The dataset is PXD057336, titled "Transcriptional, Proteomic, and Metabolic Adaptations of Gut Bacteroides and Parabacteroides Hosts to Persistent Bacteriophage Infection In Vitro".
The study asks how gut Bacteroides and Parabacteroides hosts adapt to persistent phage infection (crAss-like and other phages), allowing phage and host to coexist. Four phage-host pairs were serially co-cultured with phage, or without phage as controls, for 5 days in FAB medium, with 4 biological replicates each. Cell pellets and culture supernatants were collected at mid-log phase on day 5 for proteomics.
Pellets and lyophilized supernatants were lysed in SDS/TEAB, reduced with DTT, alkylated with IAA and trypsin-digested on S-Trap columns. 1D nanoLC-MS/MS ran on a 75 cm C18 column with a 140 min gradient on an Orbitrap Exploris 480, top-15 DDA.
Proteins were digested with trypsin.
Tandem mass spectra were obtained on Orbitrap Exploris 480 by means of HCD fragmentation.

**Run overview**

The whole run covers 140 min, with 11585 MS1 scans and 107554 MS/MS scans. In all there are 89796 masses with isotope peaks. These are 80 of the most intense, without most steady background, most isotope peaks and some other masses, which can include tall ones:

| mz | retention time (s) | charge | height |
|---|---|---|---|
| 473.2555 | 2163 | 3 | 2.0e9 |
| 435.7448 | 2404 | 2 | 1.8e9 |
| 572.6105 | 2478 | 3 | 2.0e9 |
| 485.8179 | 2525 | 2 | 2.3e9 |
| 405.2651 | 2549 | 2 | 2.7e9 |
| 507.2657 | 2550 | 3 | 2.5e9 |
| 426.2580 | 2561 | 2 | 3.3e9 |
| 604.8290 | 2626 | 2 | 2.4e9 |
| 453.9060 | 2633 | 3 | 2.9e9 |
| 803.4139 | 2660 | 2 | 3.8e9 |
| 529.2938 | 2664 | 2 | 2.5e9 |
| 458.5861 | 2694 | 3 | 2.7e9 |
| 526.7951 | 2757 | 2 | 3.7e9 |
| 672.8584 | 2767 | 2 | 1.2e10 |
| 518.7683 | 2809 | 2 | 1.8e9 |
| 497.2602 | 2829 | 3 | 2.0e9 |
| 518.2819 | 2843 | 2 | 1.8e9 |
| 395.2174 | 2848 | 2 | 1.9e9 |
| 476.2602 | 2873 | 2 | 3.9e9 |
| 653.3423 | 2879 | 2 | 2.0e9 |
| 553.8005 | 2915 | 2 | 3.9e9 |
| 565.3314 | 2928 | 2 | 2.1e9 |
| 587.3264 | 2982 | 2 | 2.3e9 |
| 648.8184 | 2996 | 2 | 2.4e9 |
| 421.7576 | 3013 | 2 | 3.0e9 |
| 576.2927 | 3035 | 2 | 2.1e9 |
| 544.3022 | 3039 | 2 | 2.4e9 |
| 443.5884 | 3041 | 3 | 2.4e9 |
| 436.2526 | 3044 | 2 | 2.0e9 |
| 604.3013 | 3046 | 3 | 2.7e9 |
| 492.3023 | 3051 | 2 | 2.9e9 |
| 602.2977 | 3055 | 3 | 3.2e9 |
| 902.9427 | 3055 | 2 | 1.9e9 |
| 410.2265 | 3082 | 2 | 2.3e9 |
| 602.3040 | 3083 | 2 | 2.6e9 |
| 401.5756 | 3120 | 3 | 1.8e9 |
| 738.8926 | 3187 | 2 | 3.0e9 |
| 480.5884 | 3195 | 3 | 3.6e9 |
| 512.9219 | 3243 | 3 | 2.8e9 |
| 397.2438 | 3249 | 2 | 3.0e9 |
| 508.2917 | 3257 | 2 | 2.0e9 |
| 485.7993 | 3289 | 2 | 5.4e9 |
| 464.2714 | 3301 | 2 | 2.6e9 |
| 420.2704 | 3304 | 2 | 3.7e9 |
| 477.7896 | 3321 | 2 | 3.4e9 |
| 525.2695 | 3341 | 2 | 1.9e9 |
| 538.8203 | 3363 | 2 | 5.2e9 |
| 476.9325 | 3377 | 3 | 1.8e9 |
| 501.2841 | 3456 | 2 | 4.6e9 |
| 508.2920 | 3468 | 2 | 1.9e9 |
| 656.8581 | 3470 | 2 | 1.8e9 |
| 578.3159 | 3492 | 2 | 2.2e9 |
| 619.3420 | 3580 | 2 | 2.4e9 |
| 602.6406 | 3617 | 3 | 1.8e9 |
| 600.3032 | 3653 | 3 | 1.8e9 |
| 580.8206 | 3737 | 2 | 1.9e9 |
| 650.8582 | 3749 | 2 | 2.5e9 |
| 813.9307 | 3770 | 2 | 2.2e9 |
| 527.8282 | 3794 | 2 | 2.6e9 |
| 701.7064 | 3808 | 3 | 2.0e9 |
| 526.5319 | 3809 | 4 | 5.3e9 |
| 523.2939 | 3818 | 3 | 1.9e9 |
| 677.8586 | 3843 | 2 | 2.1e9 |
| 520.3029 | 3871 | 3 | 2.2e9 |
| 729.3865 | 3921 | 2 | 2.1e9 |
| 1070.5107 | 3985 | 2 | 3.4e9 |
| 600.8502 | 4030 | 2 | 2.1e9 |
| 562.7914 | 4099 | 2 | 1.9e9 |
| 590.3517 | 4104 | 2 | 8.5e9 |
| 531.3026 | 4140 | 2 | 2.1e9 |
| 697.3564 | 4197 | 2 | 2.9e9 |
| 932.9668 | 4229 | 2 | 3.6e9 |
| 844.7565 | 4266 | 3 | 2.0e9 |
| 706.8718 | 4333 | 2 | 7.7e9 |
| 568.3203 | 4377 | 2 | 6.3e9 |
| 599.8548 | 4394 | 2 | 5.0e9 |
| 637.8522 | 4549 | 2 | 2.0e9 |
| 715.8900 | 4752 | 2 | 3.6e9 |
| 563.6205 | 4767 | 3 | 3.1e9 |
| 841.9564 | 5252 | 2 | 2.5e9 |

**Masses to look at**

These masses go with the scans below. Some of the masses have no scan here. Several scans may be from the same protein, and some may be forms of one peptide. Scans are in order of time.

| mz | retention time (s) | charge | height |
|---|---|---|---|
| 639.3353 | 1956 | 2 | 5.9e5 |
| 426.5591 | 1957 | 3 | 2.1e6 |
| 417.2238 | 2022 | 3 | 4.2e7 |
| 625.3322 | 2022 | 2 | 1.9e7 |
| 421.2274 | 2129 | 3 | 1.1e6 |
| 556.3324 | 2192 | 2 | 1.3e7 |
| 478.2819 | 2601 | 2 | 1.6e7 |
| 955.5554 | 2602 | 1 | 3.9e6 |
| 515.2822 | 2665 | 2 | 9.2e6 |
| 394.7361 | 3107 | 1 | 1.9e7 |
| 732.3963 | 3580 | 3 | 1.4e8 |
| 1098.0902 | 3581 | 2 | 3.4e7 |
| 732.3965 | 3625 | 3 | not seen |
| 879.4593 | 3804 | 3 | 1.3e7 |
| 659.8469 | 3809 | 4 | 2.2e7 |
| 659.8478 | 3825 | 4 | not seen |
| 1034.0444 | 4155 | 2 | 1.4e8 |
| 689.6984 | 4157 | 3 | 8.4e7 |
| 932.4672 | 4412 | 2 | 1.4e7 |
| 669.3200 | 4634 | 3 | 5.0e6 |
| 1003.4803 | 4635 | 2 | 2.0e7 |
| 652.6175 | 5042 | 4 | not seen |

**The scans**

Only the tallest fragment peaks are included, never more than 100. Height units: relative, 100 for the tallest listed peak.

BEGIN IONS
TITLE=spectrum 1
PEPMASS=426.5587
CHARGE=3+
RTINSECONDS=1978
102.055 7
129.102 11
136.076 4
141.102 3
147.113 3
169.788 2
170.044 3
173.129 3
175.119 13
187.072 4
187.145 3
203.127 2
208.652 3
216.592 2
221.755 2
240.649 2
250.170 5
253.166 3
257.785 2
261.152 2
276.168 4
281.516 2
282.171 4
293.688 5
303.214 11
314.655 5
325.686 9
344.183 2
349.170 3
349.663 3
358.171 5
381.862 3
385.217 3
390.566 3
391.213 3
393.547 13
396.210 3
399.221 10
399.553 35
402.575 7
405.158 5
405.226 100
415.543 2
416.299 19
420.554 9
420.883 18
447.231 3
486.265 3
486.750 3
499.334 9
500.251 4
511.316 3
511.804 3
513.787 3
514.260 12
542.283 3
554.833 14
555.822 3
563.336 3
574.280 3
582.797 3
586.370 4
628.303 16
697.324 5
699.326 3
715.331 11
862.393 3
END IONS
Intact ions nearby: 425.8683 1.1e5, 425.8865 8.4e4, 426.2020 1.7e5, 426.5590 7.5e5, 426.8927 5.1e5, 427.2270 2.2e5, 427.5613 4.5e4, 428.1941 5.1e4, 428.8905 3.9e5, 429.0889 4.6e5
Interpretation: LRDENSM(+15.99)LKR
Confidence: very high
Assignments: 175.119 y1, 303.214 y2, 416.299 y3, 208.652 y3^2, 563.336 y4, 282.171 y4^2, 325.686 y5^2, 447.231 y7^2, 582.797 y9^2, 385.217 b3, 514.260 b4, 628.303 b5, 314.655 b5^2, 715.331 b6, 358.171 b6^2, 499.334 y4-CH4SO, 250.170 y4-CH4SO^2, 586.370 y5-CH4SO, 293.688 y5-CH4SO^2, 574.280 y9-NH3^2, 253.166 b2-NH3, 697.324 b6-H2O, 349.170 b6-H2O^2, 349.663 b6-NH3^2, 486.265 a4, 405.226 p-CH4SO^3, 420.554 p-H2O^3, 420.883 p-NH3^3, 102.055 Imm-E

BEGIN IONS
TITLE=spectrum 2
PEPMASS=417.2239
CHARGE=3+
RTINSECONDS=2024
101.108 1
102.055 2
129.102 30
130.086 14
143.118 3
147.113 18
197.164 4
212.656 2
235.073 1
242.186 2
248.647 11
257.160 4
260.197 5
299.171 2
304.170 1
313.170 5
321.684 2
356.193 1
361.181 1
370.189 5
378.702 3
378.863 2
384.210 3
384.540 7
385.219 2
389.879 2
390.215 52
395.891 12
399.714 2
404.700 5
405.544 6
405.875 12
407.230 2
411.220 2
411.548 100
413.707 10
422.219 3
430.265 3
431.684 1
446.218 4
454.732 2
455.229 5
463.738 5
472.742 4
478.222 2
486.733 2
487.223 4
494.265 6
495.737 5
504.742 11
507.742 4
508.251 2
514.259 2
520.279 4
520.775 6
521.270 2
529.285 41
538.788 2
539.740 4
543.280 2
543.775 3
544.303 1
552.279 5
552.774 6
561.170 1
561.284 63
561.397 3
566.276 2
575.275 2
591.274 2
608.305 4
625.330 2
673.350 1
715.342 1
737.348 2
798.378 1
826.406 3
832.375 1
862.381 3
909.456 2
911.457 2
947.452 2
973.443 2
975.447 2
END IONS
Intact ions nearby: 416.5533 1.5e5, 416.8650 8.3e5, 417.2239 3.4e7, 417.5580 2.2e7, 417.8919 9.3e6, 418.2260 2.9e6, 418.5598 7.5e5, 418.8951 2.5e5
Interpretation: KLRDENSM(+15.99)LK
Confidence: very high
Assignments: 147.113 y1, 260.197 y2, 407.230 y3, 494.265 y4, 608.305 y5, 737.348 y6, 504.742 y8^2, 561.284 y9^2, 242.186 b2, 257.160 b4^2, 321.684 b5^2, 378.702 b6^2, 422.219 b7^2, 495.737 b8^2, 552.279 b9^2, 129.102 y1-H2O, 130.086 y1-NH3, 430.265 y4-CH4SO, 673.350 y6-CH4SO, 472.742 y8-CH4SO^2, 529.285 y9-CH4SO^2, 552.774 y9-NH3^2, 248.647 b4-NH3^2, 625.330 b5-NH3, 313.170 b5-NH3^2, 370.189 b6-NH3^2, 826.406 b7-NH3, 413.707 b7-NH3^2, 973.443 b8-NH3, 486.733 b8-H2O^2, 487.223 b8-NH3^2, 101.108 a1, 395.891 p-CH4SO^3, 411.220 p-H2O^3, 411.548 p-NH3^3, 235.073 int SM(+15.99), 385.219 int LRD, 514.259 int LRDE, 102.055 Imm-E

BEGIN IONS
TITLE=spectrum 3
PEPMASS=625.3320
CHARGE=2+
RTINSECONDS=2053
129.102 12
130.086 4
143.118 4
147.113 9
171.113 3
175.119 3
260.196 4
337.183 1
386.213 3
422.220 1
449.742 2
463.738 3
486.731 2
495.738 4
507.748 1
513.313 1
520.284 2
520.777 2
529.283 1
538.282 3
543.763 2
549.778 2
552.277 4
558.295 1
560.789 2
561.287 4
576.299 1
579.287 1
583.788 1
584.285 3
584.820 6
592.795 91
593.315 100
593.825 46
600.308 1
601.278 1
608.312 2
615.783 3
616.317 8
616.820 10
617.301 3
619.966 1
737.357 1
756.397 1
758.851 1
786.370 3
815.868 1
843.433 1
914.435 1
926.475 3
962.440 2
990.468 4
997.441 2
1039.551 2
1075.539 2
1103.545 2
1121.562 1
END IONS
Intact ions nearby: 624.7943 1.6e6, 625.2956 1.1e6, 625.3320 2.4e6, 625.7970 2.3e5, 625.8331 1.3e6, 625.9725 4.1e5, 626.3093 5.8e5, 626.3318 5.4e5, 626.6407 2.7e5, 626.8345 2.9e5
The same neutral mass as scan 2, at another charge and at about the same time. Shared peaks include scan 2's b7^2, b8^2, b9^2, y1, y2, y5, y6 and y9^2.
Interpretation: KLRDENSM(+15.99)LK
Confidence: very high
Assignments: 147.113 y1, 260.196 y2, 608.312 y5, 737.357 y6, 1121.562 y9, 561.287 y9^2, 513.313 b4, 756.397 b6, 843.433 b7, 422.220 b7^2, 990.468 b8, 495.738 b8^2, 1103.545 b9, 552.277 b9^2, 129.102 y1-H2O, 130.086 y1-NH3, 529.283 y9-CH4SO^2, 926.475 b8-CH4SO, 486.731 b8-H2O^2, 1039.551 b9-CH4SO, 543.763 b9-NH3^2, 616.820 p-NH3^2
Probably mixed in: AVTRGDGEKGDDVTDNVK/3 at m/z 625.97, with 171.113 b2, 576.299 y5, 600.308 b6, 786.370 b8, 962.440 y9

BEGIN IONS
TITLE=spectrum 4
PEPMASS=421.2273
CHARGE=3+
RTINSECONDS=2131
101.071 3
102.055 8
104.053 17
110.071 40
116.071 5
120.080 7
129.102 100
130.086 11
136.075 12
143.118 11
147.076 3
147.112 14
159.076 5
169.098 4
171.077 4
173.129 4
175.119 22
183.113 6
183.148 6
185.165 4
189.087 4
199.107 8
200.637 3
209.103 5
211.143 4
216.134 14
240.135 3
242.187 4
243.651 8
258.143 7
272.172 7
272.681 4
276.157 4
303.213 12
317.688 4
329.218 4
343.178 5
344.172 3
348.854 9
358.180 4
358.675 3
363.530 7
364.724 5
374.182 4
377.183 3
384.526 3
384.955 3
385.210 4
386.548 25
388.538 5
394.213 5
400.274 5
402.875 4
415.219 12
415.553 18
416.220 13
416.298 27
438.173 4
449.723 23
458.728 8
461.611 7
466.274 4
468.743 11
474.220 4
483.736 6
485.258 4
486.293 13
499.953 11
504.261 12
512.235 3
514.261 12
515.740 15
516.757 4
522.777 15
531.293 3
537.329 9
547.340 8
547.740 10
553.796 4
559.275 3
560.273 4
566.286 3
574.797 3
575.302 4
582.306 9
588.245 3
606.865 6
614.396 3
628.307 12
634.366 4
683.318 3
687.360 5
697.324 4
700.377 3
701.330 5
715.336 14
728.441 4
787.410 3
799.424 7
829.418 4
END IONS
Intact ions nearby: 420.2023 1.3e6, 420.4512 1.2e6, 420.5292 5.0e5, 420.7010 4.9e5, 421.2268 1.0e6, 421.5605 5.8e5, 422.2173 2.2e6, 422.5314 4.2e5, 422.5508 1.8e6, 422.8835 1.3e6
Relative to scan 1, this peptide measures about 15.99 Da lighter. Shared peaks include scan 1's b4, b5, b6, y1, y2 and y3. Moved by the same mass, divided by the ion's charge: scan 1's y4 to 547.340, y5^2 to 317.688, y9^2 to 574.797.
Interpretation: LRDENSMLKR
Confidence: very high
Assignments: 175.119 y1, 303.213 y2, 416.298 y3, 547.340 y4, 634.366 y5, 317.688 y5^2, 574.797 y9^2, 514.261 b4, 628.307 b5, 715.336 b6, 566.286 y9-NH3^2, 697.324 b6-H2O, 415.219 p-H2O^3, 415.553 p-NH3^3, 102.055 Imm-E, 104.053 Imm-M, 575.302 y9^2+i

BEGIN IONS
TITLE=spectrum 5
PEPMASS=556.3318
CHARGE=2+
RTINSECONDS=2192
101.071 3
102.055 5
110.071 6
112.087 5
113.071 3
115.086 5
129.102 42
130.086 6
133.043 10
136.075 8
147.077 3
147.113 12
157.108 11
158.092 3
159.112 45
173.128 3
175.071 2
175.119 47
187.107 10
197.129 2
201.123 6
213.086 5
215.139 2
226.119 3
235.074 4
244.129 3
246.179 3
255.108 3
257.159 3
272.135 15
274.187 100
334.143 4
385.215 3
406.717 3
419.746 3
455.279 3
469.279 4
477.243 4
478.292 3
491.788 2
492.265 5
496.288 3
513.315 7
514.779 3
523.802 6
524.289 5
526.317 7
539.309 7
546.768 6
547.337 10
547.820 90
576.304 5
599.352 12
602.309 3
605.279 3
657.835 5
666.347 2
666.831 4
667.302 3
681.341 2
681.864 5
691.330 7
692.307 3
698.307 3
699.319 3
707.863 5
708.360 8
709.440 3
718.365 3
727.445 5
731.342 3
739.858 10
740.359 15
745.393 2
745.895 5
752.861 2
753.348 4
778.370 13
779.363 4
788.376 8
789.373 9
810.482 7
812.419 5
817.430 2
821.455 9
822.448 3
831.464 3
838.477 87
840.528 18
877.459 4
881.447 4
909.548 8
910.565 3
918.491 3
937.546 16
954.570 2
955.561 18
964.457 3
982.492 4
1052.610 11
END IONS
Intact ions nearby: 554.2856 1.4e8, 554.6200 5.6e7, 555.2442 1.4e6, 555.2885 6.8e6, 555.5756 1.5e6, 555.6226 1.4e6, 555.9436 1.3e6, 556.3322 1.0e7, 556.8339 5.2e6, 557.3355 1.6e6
Interpretation: RDLKPVEVR
Confidence: very high
Assignments: 175.119 y1, 274.187 y2, 599.352 y5, 727.445 y6, 840.528 y7, 955.561 y8, 272.135 b2, 385.215 b3, 513.315 b4, 257.159 b4^2, 709.440 b6, 838.477 b7, 419.746 b7^2, 937.546 b8, 469.279 b8^2, 157.108 y1-H2O, 158.092 y1-NH3, 255.108 b2-NH3, 496.288 b4-NH3, 821.455 b7-NH3, 810.482 a7, 909.548 a8, 547.820 p-NH3^2, 197.129 int PV, 102.055 Imm-E, 112.087 Imm-R-NH3

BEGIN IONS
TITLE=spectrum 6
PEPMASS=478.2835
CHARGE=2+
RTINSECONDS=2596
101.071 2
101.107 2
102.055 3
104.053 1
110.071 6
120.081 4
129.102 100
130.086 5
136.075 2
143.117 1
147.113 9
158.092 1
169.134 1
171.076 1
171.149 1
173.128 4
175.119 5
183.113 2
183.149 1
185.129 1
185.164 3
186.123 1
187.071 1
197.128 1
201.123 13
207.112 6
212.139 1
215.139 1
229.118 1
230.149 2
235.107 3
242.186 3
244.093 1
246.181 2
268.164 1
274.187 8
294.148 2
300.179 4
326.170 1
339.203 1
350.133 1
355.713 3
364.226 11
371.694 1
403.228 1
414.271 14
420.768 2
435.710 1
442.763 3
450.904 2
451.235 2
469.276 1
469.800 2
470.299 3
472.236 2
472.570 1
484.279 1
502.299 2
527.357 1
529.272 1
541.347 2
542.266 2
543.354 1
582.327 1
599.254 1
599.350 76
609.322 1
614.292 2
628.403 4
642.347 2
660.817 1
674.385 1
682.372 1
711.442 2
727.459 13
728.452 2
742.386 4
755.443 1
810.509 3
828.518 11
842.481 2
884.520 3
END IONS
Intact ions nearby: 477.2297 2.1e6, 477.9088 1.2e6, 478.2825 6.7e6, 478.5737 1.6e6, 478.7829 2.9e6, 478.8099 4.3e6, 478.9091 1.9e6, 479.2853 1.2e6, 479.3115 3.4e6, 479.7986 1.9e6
Compared with scan 5, this peptide measures about 156.10 Da lighter. Recurring here: that scan's y1, y2 and y5. Shifted by that mass: that scan's b3 to 229.118 (b2 here), b7 to 682.372 (b6 here).
Interpretation: DLKPVEVR
Confidence: very high
Assignments: 175.119 y1, 274.187 y2, 403.228 y3, 502.299 y4, 599.350 y5, 300.179 y5^2, 364.226 y6^2, 420.768 y7^2, 229.118 b2, 682.372 b6, 158.092 y1-NH3, 582.327 y5-NH3, 355.713 y6-NH3^2, 339.203 b3-H2O, 268.164 b5-H2O^2, 201.123 a2, 469.276 p-H2O^2, 326.170 int PVE, 101.107 Imm-K, 102.055 Imm-E
Probably mixed in: KTVTIPAVK/2 at m/z 478.81, with 147.113 y1, 230.149 b2, 246.181 y2, 414.271 y4, 527.357 y5, 628.403 y6, 711.442 b7, 810.509 b8, 828.518 y8

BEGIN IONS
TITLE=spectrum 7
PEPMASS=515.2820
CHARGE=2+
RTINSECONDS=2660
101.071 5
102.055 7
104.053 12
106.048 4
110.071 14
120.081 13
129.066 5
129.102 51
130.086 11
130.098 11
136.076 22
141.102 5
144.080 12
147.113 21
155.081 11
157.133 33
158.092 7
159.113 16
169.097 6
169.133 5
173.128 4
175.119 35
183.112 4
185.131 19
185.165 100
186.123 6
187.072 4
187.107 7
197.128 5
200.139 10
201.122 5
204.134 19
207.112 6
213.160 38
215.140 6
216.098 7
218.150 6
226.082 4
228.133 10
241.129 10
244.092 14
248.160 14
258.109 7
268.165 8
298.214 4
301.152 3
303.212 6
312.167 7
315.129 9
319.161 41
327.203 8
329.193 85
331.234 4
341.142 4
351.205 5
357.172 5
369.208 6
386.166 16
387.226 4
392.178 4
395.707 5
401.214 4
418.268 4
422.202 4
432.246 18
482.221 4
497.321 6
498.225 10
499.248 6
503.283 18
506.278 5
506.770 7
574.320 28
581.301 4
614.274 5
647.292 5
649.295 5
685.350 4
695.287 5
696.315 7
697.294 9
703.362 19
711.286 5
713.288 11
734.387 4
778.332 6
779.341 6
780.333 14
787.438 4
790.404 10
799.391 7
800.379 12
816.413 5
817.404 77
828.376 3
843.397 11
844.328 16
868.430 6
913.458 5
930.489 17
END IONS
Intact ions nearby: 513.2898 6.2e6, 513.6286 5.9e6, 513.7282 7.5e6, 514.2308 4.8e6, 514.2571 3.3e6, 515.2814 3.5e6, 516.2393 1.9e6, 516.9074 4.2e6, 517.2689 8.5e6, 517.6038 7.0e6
Interpretation: VLNEAAIN(+0.98)GK
Confidence: very high
Assignments: 147.113 y1, 204.134 y2, 319.161 y3, 432.246 y4, 503.283 y5, 574.320 y6, 703.362 y7, 817.404 y8, 930.489 y9, 213.160 b2, 327.203 b3, 129.102 y1-H2O, 130.086 y1-NH3, 186.123 y2-H2O, 187.107 y2-NH3, 301.152 y3-H2O, 685.350 y7-H2O, 799.391 y8-H2O, 800.379 y8-NH3, 913.458 y9-NH3, 185.165 a2, 506.278 p-H2O^2, 506.770 p-NH3^2, 315.129 int NEA, 386.166 int NEAA, 102.055 Imm-E

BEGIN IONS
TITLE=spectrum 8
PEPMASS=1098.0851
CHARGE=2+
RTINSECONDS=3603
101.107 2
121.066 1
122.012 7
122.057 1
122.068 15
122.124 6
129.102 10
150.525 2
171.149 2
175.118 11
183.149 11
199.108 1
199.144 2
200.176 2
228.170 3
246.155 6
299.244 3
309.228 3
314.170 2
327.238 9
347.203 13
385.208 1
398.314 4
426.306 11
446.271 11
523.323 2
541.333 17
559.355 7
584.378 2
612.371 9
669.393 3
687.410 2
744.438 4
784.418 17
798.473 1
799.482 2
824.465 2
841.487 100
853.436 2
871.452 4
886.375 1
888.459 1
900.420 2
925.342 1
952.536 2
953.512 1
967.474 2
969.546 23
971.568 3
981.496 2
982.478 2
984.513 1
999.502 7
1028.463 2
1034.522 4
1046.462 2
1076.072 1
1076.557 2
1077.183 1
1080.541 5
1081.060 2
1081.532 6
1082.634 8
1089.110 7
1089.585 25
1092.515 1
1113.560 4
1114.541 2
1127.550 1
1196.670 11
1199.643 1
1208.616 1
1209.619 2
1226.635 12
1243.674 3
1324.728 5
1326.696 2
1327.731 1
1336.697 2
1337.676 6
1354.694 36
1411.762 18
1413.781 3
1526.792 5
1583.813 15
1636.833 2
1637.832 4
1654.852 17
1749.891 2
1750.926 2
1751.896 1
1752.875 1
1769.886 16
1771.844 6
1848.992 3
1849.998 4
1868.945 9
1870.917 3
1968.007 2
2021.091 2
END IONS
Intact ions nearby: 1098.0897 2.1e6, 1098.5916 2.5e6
Interpretation: KVVVDAGDSQNLQPGQIVTAR
Confidence: high
Assignments: 175.118 y1, 246.155 y2, 347.203 y3, 446.271 y4, 559.355 y5, 687.410 y6, 744.438 y7, 841.487 y8, 969.546 y9, 1082.634 y10, 1196.670 y11, 1324.728 y12, 1411.762 y13, 1526.792 y14, 1583.813 y15, 1654.852 y16, 1769.886 y17, 1868.945 y18, 1968.007 y19, 984.513 y19^2, 228.170 b2, 327.238 b3, 426.306 b4, 541.333 b5, 612.371 b6, 669.393 b7, 784.418 b8, 871.452 b9, 999.502 b10, 1113.560 b11, 1226.635 b12, 1354.694 b13, 1636.833 b16, 1749.891 b17, 1848.992 b18, 824.465 y8-NH3, 1637.832 y16-NH3, 309.228 b3-H2O, 523.323 b5-H2O, 853.436 b9-H2O, 981.496 b10-H2O, 982.478 b10-NH3, 1208.616 b12-H2O, 1209.619 b12-NH3, 1336.697 b13-H2O, 1337.676 b13-NH3, 101.107 a1, 200.176 a2, 299.244 a3, 398.314 a4, 584.378 a6, 1326.696 a13, 1089.585 p-NH3^2, 171.149 int VV-CO, 199.144 int VV, 314.170 int VVD, 385.208 int VVDA, 1849.998 b18+i

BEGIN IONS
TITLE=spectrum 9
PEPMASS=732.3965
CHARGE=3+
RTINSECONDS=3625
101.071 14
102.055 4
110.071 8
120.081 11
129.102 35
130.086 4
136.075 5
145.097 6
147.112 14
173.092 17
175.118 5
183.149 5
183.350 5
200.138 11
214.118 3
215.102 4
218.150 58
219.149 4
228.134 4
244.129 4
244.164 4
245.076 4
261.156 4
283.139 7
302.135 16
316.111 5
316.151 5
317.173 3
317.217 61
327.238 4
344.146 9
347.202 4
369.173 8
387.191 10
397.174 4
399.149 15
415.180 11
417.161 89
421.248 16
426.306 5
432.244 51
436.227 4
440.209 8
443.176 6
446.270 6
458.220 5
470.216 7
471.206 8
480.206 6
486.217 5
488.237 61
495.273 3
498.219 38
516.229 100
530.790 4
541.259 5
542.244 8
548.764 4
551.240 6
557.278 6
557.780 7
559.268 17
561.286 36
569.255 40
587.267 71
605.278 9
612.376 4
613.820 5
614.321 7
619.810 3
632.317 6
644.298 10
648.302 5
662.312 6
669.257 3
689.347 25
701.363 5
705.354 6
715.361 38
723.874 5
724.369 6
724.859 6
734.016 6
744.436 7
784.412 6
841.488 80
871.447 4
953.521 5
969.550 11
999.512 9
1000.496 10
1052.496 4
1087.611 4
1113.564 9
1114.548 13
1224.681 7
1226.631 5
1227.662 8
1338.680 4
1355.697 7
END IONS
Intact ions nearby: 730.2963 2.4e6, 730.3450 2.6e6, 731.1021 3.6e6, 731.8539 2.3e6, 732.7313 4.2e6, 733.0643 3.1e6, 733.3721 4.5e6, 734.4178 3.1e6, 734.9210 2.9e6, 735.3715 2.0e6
The same neutral mass as scan 8, at another charge and at about the same time. Recurring here: scan 8's b10, b12, y1, y3, y4, y7, y8 and y9.
Interpretation: KVVVDAGDSQNLQPGQIVTAR
Confidence: high
Assignments: 175.118 y1, 347.202 y3, 446.270 y4, 744.436 y7, 841.488 y8, 421.248 y8^2, 969.550 y9, 327.238 b3, 426.306 b4, 612.376 b6, 784.412 b8, 871.447 b9, 436.227 b9^2, 999.512 b10, 557.278 b11^2, 1226.631 b12, 613.820 b12^2, 548.764 b11-NH3^2, 101.071 Imm-Q, 557.780 b11^2+i, 614.321 b12^2+i

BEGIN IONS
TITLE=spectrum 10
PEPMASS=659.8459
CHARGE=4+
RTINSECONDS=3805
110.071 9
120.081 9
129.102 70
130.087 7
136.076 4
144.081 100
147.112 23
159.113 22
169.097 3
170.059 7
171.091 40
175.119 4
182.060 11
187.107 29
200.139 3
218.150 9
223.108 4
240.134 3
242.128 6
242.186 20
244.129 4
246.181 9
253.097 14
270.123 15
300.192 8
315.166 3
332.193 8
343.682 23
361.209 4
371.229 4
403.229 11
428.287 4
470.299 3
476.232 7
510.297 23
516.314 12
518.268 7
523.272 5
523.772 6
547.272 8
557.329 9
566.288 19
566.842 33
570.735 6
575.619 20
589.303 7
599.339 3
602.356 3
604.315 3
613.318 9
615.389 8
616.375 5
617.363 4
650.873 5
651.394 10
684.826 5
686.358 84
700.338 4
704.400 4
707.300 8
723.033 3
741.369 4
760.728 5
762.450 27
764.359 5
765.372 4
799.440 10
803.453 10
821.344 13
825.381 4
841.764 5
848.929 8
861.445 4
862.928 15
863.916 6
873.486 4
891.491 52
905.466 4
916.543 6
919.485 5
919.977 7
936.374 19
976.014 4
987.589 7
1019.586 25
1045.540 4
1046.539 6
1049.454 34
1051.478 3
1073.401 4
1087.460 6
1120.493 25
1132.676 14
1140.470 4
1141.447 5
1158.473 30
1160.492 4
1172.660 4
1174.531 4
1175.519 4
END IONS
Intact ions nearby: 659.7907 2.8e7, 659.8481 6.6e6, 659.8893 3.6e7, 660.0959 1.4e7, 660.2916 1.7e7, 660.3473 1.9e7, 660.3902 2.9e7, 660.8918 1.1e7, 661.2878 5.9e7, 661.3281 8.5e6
Interpretation: IDKLEGMKENVIC(+57.02)GHLIPAGTGQR
Confidence: high
Assignments: 175.119 y1, 518.268 y5, 589.303 y6, 686.358 y7, 343.682 y7^2, 799.440 y8, 861.445 y16^2, 723.033 y20^3, 760.728 y21^3, 841.764 y23^3, 470.299 b4, 599.339 b5, 862.928 b15^2, 575.619 b15^3, 613.318 b16^3, 976.014 b17^2, 110.071 Imm-H
Probably mixed in: SVLKEFVLANAK/2 at m/z 659.89, with 147.112 y1, 187.107 b2, 218.150 y2, 300.192 b3, 332.193 y3, 403.229 y4, 428.287 b4, 516.314 y5, 557.329 b5, 704.400 b6, 762.450 y7, 891.491 y8, 987.589 b9, 1019.586 y9, 1132.676 y10, 1172.660 b11

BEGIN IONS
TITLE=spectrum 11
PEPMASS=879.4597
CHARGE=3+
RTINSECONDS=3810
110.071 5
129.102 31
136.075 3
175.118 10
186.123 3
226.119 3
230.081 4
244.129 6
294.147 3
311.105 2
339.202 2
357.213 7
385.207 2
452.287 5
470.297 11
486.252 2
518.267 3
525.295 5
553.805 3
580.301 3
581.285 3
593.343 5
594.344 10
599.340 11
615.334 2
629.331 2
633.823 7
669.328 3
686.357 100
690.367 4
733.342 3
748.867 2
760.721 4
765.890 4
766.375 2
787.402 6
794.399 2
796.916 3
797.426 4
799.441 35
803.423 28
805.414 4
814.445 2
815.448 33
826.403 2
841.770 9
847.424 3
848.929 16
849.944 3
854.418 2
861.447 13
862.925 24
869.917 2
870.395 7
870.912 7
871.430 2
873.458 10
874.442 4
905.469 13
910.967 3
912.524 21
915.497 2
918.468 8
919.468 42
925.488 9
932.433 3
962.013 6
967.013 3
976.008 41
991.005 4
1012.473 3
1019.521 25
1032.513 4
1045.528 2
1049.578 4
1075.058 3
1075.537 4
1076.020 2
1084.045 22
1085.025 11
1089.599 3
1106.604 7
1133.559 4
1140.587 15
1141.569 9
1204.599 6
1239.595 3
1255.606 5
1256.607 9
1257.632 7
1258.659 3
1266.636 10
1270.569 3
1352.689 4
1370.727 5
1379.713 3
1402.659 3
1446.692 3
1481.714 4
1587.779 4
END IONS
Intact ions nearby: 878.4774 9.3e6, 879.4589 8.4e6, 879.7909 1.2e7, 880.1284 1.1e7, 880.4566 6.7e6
The same neutral mass as scan 10, at another charge and at about the same time. Shared peaks include scan 10's b17^2, y1, y5, y7, y8, y16^2, y21^3 and y23^3.
Interpretation: IDKLEGMKENVIC(+57.02)GHLIPAGTGQR
Confidence: very high
Assignments: 175.118 y1, 518.267 y5, 686.357 y7, 799.441 y8, 912.524 y9, 1049.578 y10, 525.295 y10^2, 1106.604 y11, 553.805 y11^2, 1266.636 y12, 633.823 y12^2, 1379.713 y13, 690.367 y13^2, 796.916 y15^2, 861.447 y16^2, 925.488 y17^2, 991.005 y18^2, 1019.521 y19^2, 1084.045 y20^2, 1140.587 y21^2, 760.721 y21^3, 803.423 y22^3, 841.770 y23^3, 357.213 b3, 470.297 b4, 599.340 b5, 787.402 b7, 915.497 b8, 629.331 b11^2, 1370.727 b12, 765.890 b13^2, 1587.779 b14, 794.399 b14^2, 862.925 b15^2, 919.468 b16^2, 976.008 b17^2, 669.328 y7-NH3, 1075.537 y20-NH3^2, 339.202 b3-H2O, 452.287 b4-H2O, 854.418 b15-NH3^2, 967.013 b17-H2O^2, 873.458 p-H2O^3, 226.119 int PAG, 244.129 int DK, 486.252 int DKLE, 110.071 Imm-H

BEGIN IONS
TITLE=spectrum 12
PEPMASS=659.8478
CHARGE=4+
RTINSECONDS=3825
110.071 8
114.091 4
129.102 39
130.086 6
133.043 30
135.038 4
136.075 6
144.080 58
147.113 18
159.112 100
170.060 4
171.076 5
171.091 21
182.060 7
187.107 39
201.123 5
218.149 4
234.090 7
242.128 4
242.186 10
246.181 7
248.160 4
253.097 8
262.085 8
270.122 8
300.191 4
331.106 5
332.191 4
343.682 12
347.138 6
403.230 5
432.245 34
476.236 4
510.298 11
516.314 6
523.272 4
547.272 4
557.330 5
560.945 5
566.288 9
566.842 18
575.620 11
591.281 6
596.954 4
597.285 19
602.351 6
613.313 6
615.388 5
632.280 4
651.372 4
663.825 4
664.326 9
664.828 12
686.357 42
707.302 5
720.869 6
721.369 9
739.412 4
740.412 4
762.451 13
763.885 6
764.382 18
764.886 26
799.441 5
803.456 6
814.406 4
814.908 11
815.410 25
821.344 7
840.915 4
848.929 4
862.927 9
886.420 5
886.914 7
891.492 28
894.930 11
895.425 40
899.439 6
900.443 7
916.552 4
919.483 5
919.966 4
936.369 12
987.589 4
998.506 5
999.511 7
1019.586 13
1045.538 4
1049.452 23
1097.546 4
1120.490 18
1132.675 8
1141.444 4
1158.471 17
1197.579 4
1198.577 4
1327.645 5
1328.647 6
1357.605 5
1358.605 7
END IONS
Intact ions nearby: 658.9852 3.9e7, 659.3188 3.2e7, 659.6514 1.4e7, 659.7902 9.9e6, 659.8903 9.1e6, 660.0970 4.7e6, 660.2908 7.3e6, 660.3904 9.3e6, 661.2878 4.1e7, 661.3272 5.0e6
Same neutral mass as scan 11, in a different charge state and at about the same time. The peaks in common include scan 11's b15^2, y7 and y8.
Interpretation: IDKLEGMKENVIC(+57.02)GHLIPAGTGQR
Confidence: low
Assignments: 686.357 y7, 343.682 y7^2, 799.441 y8, 862.927 b15^2, 575.620 b15^3, 613.313 b16^3, 201.123 a2, 110.071 Imm-H, 133.043 Imm-C(cam)
Probably mixed in: SVLKEFVLANAK/2 at m/z 659.89, with 147.113 y1, 187.107 b2, 218.149 y2, 300.191 b3, 332.191 y3, 403.230 y4, 516.314 y5, 557.330 b5, 762.451 y7, 891.492 y8, 916.552 b8, 987.589 b9, 1019.586 y9, 1132.675 y10

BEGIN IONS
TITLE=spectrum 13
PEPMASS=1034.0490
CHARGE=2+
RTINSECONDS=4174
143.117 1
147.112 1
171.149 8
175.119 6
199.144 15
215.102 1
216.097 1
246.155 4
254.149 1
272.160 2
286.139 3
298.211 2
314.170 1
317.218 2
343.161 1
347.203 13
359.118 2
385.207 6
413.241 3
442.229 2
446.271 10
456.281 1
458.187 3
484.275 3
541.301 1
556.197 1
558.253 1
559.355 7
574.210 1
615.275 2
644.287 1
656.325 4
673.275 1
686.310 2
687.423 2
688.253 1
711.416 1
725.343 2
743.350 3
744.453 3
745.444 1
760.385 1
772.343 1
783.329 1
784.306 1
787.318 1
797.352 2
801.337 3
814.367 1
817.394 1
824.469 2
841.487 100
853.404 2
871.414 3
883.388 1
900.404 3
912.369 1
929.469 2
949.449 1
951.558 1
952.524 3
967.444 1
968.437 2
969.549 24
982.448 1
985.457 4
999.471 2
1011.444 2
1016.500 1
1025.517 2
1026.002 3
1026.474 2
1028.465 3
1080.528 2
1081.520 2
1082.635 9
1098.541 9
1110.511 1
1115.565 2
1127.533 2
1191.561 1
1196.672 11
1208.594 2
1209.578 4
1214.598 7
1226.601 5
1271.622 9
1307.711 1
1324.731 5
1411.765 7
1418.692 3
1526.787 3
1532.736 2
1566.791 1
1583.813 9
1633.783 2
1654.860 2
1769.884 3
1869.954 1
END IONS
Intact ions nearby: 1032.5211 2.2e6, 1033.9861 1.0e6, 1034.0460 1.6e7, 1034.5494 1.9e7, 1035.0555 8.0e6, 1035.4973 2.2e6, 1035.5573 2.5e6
Against scan 8, the neutral mass is about 128.07 Da lighter. The peaks in common include that scan's y10, y11, y12, y13, y14, y15, y16 and y17. Moved by the same mass: scan 8's b10 to 871.414 (b9 here), b12 to 1098.541 (b11 here), b13 to 1226.601 (b12 here).
Interpretation: VVVDAGDSQNLQPGQIVTAR
Confidence: very high
Assignments: 175.119 y1, 246.155 y2, 347.203 y3, 446.271 y4, 559.355 y5, 841.487 y8, 969.549 y9, 1082.635 y10, 1196.672 y11, 1324.731 y12, 1411.765 y13, 1526.787 y14, 1583.813 y15, 1654.860 y16, 1769.884 y17, 199.144 b2, 298.211 b3, 413.241 b4, 484.275 b5, 541.301 b6, 656.325 b7, 743.350 b8, 871.414 b9, 985.457 b10, 1098.541 b11, 1226.601 b12, 824.469 y8-NH3, 952.524 y9-NH3, 1307.711 y12-NH3, 1566.791 y15-NH3, 725.343 b8-H2O, 853.404 b9-H2O, 967.444 b10-H2O, 968.437 b10-NH3, 1080.528 b11-H2O, 1081.520 b11-NH3, 1208.594 b12-H2O, 1209.578 b12-NH3, 171.149 a2, 456.281 a5, 215.102 int VD, 216.097 int SQ, 254.149 int VTA-H2O, 272.160 int VTA, 286.139 int VDA, 314.170 int VVD, 343.161 int VDAG, 359.118 int DAGD, 385.207 int VVDA

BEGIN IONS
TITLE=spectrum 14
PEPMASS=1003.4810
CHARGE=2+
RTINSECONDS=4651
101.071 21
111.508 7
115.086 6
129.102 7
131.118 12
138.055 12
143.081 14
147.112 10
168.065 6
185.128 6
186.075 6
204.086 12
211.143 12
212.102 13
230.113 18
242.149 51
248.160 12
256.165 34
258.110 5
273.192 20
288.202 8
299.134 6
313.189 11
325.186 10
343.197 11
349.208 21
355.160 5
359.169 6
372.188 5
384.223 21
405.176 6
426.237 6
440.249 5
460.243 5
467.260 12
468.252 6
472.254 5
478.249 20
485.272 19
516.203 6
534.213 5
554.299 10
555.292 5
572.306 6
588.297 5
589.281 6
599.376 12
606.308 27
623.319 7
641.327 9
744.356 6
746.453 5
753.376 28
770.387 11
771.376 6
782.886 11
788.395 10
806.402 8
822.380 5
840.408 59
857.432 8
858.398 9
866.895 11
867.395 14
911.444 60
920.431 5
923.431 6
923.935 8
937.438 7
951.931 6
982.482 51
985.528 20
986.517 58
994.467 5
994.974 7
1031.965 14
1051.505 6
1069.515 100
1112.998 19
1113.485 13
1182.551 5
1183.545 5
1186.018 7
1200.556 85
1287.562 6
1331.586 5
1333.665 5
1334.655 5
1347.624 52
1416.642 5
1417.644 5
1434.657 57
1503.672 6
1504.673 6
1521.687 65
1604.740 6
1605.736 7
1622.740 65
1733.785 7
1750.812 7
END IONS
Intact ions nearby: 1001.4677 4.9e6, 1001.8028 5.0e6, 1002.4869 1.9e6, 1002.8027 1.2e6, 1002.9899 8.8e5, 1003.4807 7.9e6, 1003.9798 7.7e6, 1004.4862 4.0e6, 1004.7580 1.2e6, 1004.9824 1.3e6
Interpretation: AALQTSSFMSAASFQETTK
Confidence: very high
Assignments: 147.112 y1, 248.160 y2, 349.208 y3, 478.249 y4, 606.308 y5, 753.376 y6, 840.408 y7, 911.444 y8, 982.482 y9, 1069.515 y10, 1200.556 y11, 1347.624 y12, 1434.657 y13, 1521.687 y14, 1622.740 y15, 143.081 b2, 256.165 b3, 384.223 b4, 485.272 b5, 572.306 b6, 806.402 b8, 937.438 b9, 129.102 y1-H2O, 460.243 y4-H2O, 588.297 y5-H2O, 589.281 y5-NH3, 1051.505 y10-H2O, 1182.551 y11-H2O, 1416.642 y13-H2O, 1503.672 y14-H2O, 1504.673 y14-NH3, 866.895 y16-H2O^2, 923.431 y17-H2O^2, 923.935 y17-NH3^2, 467.260 b5-H2O, 641.327 b7-H2O, 788.395 b8-H2O, 115.086 a2, 994.467 p-H2O^2, 994.974 p-NH3^2, 185.128 int AL, 212.102 int QT-H2O, 230.113 int QT, 242.149 int LQ, 258.110 int QE, 313.189 int ALQ, 325.186 int LQT-H2O, 343.197 int LQT, 405.176 int FQE, 101.071 Imm-Q, 867.395 y16-H2O^2+i, 1183.545 y11-H2O+i, 1417.644 y13-H2O+i

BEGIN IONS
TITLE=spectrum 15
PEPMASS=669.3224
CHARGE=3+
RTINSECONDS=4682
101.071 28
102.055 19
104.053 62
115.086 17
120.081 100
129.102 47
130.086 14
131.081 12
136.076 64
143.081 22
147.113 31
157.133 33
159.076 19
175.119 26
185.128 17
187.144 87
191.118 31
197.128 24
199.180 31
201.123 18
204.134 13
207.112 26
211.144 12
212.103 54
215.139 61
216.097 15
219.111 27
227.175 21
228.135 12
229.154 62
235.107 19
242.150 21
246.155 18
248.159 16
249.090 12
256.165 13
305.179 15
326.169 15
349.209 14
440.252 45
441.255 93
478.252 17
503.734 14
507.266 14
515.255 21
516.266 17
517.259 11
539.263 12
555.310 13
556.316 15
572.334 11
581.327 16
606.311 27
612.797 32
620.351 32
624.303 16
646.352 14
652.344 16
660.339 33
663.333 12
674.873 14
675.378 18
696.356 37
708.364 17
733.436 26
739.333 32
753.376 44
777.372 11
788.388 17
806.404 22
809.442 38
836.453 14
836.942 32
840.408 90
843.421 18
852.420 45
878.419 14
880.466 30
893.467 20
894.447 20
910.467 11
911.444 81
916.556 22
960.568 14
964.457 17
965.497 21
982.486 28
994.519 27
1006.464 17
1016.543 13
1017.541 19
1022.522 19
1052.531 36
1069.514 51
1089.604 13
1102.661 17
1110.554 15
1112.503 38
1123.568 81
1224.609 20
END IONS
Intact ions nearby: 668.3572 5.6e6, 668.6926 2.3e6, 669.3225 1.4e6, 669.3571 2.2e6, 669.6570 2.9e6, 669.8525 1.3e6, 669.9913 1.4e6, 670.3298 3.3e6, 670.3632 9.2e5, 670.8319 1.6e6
Same neutral mass as scan 14, in a different charge state. Shared peaks include scan 14's y3, y4, y5, y6, y7, y8, y9 and y10.
Interpretation: AALQTSSFMSAASFQETTK
Confidence: very high
Assignments: 147.113 y1, 248.159 y2, 349.209 y3, 478.252 y4, 606.311 y5, 753.376 y6, 840.408 y7, 911.444 y8, 982.486 y9, 1069.514 y10, 143.081 b2, 256.165 b3, 806.404 b8, 129.102 y1-H2O, 130.086 y1-NH3, 788.388 b8-H2O, 1006.464 b10-H2O, 115.086 a2, 101.071 Imm-Q, 102.055 Imm-E, 104.053 Imm-M, 120.081 Imm-F

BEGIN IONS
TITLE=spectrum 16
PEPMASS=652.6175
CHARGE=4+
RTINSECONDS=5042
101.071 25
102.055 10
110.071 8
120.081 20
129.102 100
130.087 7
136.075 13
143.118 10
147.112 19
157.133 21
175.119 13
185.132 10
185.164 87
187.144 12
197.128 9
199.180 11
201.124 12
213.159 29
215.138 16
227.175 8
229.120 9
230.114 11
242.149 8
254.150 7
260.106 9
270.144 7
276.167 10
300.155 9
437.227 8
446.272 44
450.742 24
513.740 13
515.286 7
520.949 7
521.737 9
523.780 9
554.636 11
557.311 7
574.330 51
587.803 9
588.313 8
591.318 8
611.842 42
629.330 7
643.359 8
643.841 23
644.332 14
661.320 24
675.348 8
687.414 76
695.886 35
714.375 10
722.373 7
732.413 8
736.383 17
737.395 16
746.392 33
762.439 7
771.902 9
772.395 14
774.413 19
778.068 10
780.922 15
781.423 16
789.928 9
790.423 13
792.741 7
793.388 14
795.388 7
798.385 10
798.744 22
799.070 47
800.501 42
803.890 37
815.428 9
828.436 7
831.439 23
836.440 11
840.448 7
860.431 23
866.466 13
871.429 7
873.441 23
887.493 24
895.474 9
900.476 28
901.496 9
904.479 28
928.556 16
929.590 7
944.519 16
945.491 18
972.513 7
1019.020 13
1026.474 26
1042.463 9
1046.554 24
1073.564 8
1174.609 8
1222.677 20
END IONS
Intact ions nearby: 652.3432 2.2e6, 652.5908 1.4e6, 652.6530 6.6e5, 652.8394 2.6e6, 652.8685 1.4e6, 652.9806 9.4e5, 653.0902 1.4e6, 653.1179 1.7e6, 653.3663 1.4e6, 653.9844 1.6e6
Interpretation: DLKPVEVRDAVPATSTQILQGITR
Confidence: high
Assignments: 175.119 y1, 276.167 y2, 446.272 y4, 574.330 y5, 687.414 y6, 800.501 y7, 928.556 y8, 229.120 b2, 1222.677 b11, 611.842 b11^2, 695.886 b13^2, 789.928 b15^2, 840.448 b16^2, 904.479 b17^2, 780.922 b15-H2O^2, 831.439 b16-H2O^2, 895.474 b17-H2O^2, 201.124 a2, 270.144 int PAT, 101.071 Imm-Q, 102.055 Imm-E, 781.423 b15-H2O^2+i, 790.423 b15^2+i
Probably mixed in: VLNDKFGILDGLM(+15.99)TTVHSTTATQK/4 at m/z 652.34, with 147.112 y1, 213.159 b2, 736.383 y7, 774.413 b7, 873.441 y8, 887.493 b8, 972.513 y9, 1073.564 y10, 1174.609 y11

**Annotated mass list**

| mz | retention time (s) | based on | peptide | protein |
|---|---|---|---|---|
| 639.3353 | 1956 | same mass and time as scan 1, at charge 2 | LRDENSM(+15.99)LKR | rpoC |
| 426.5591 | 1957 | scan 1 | LRDENSM(+15.99)LKR | rpoC |
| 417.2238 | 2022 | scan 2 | KLRDENSM(+15.99)LK | rpoC |
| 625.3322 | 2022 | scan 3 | KLRDENSM(+15.99)LK | rpoC |
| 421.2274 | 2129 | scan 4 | LRDENSMLKR | rpoC |
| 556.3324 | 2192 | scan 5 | RDLKPVEVR | rpoC |
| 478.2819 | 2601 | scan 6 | DLKPVEVR | rpoC |
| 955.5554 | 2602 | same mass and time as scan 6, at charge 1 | DLKPVEVR | rpoC |
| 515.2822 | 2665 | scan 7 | VLNEAAIN(+0.98)GK | rpoC |
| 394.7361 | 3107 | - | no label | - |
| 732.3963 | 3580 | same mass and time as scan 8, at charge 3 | KVVVDAGDSQNLQPGQIVTAR | rpoC |
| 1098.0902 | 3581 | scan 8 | KVVVDAGDSQNLQPGQIVTAR | rpoC |
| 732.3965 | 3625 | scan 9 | KVVVDAGDSQNLQPGQIVTAR | rpoC |
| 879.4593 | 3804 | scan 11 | IDKLEGMKENVIC(+57.02)GHLIPAGTGQR | rpoC |
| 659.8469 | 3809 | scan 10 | IDKLEGMKENVIC(+57.02)GHLIPAGTGQR | rpoC |
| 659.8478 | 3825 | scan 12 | IDKLEGMKENVIC(+57.02)GHLIPAGTGQR (uncertain) | rpoC, if the peptide is right |
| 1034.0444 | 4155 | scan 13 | VVVDAGDSQNLQPGQIVTAR | rpoC |
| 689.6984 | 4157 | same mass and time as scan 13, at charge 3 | VVVDAGDSQNLQPGQIVTAR | rpoC |
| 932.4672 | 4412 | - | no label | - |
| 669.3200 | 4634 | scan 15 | AALQTSSFMSAASFQETTK | rpoC |
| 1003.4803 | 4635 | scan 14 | AALQTSSFMSAASFQETTK | rpoC |
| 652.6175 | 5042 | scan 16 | DLKPVEVRDAVPATSTQILQGITR | rpoC |

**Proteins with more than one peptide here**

- Scans 1, 2, 3, 4, 5, 6, 7, 8, 9, 10, 11, 13, 14, 15 and 16: 10 peptides of DNA-directed RNA polymerase subunit beta' (rpoC, A0A412Y7M5, Bacteroides intestinalis). These scans cover residues 1288-1397 of its 1430 residues. Scan 12 may belong here too.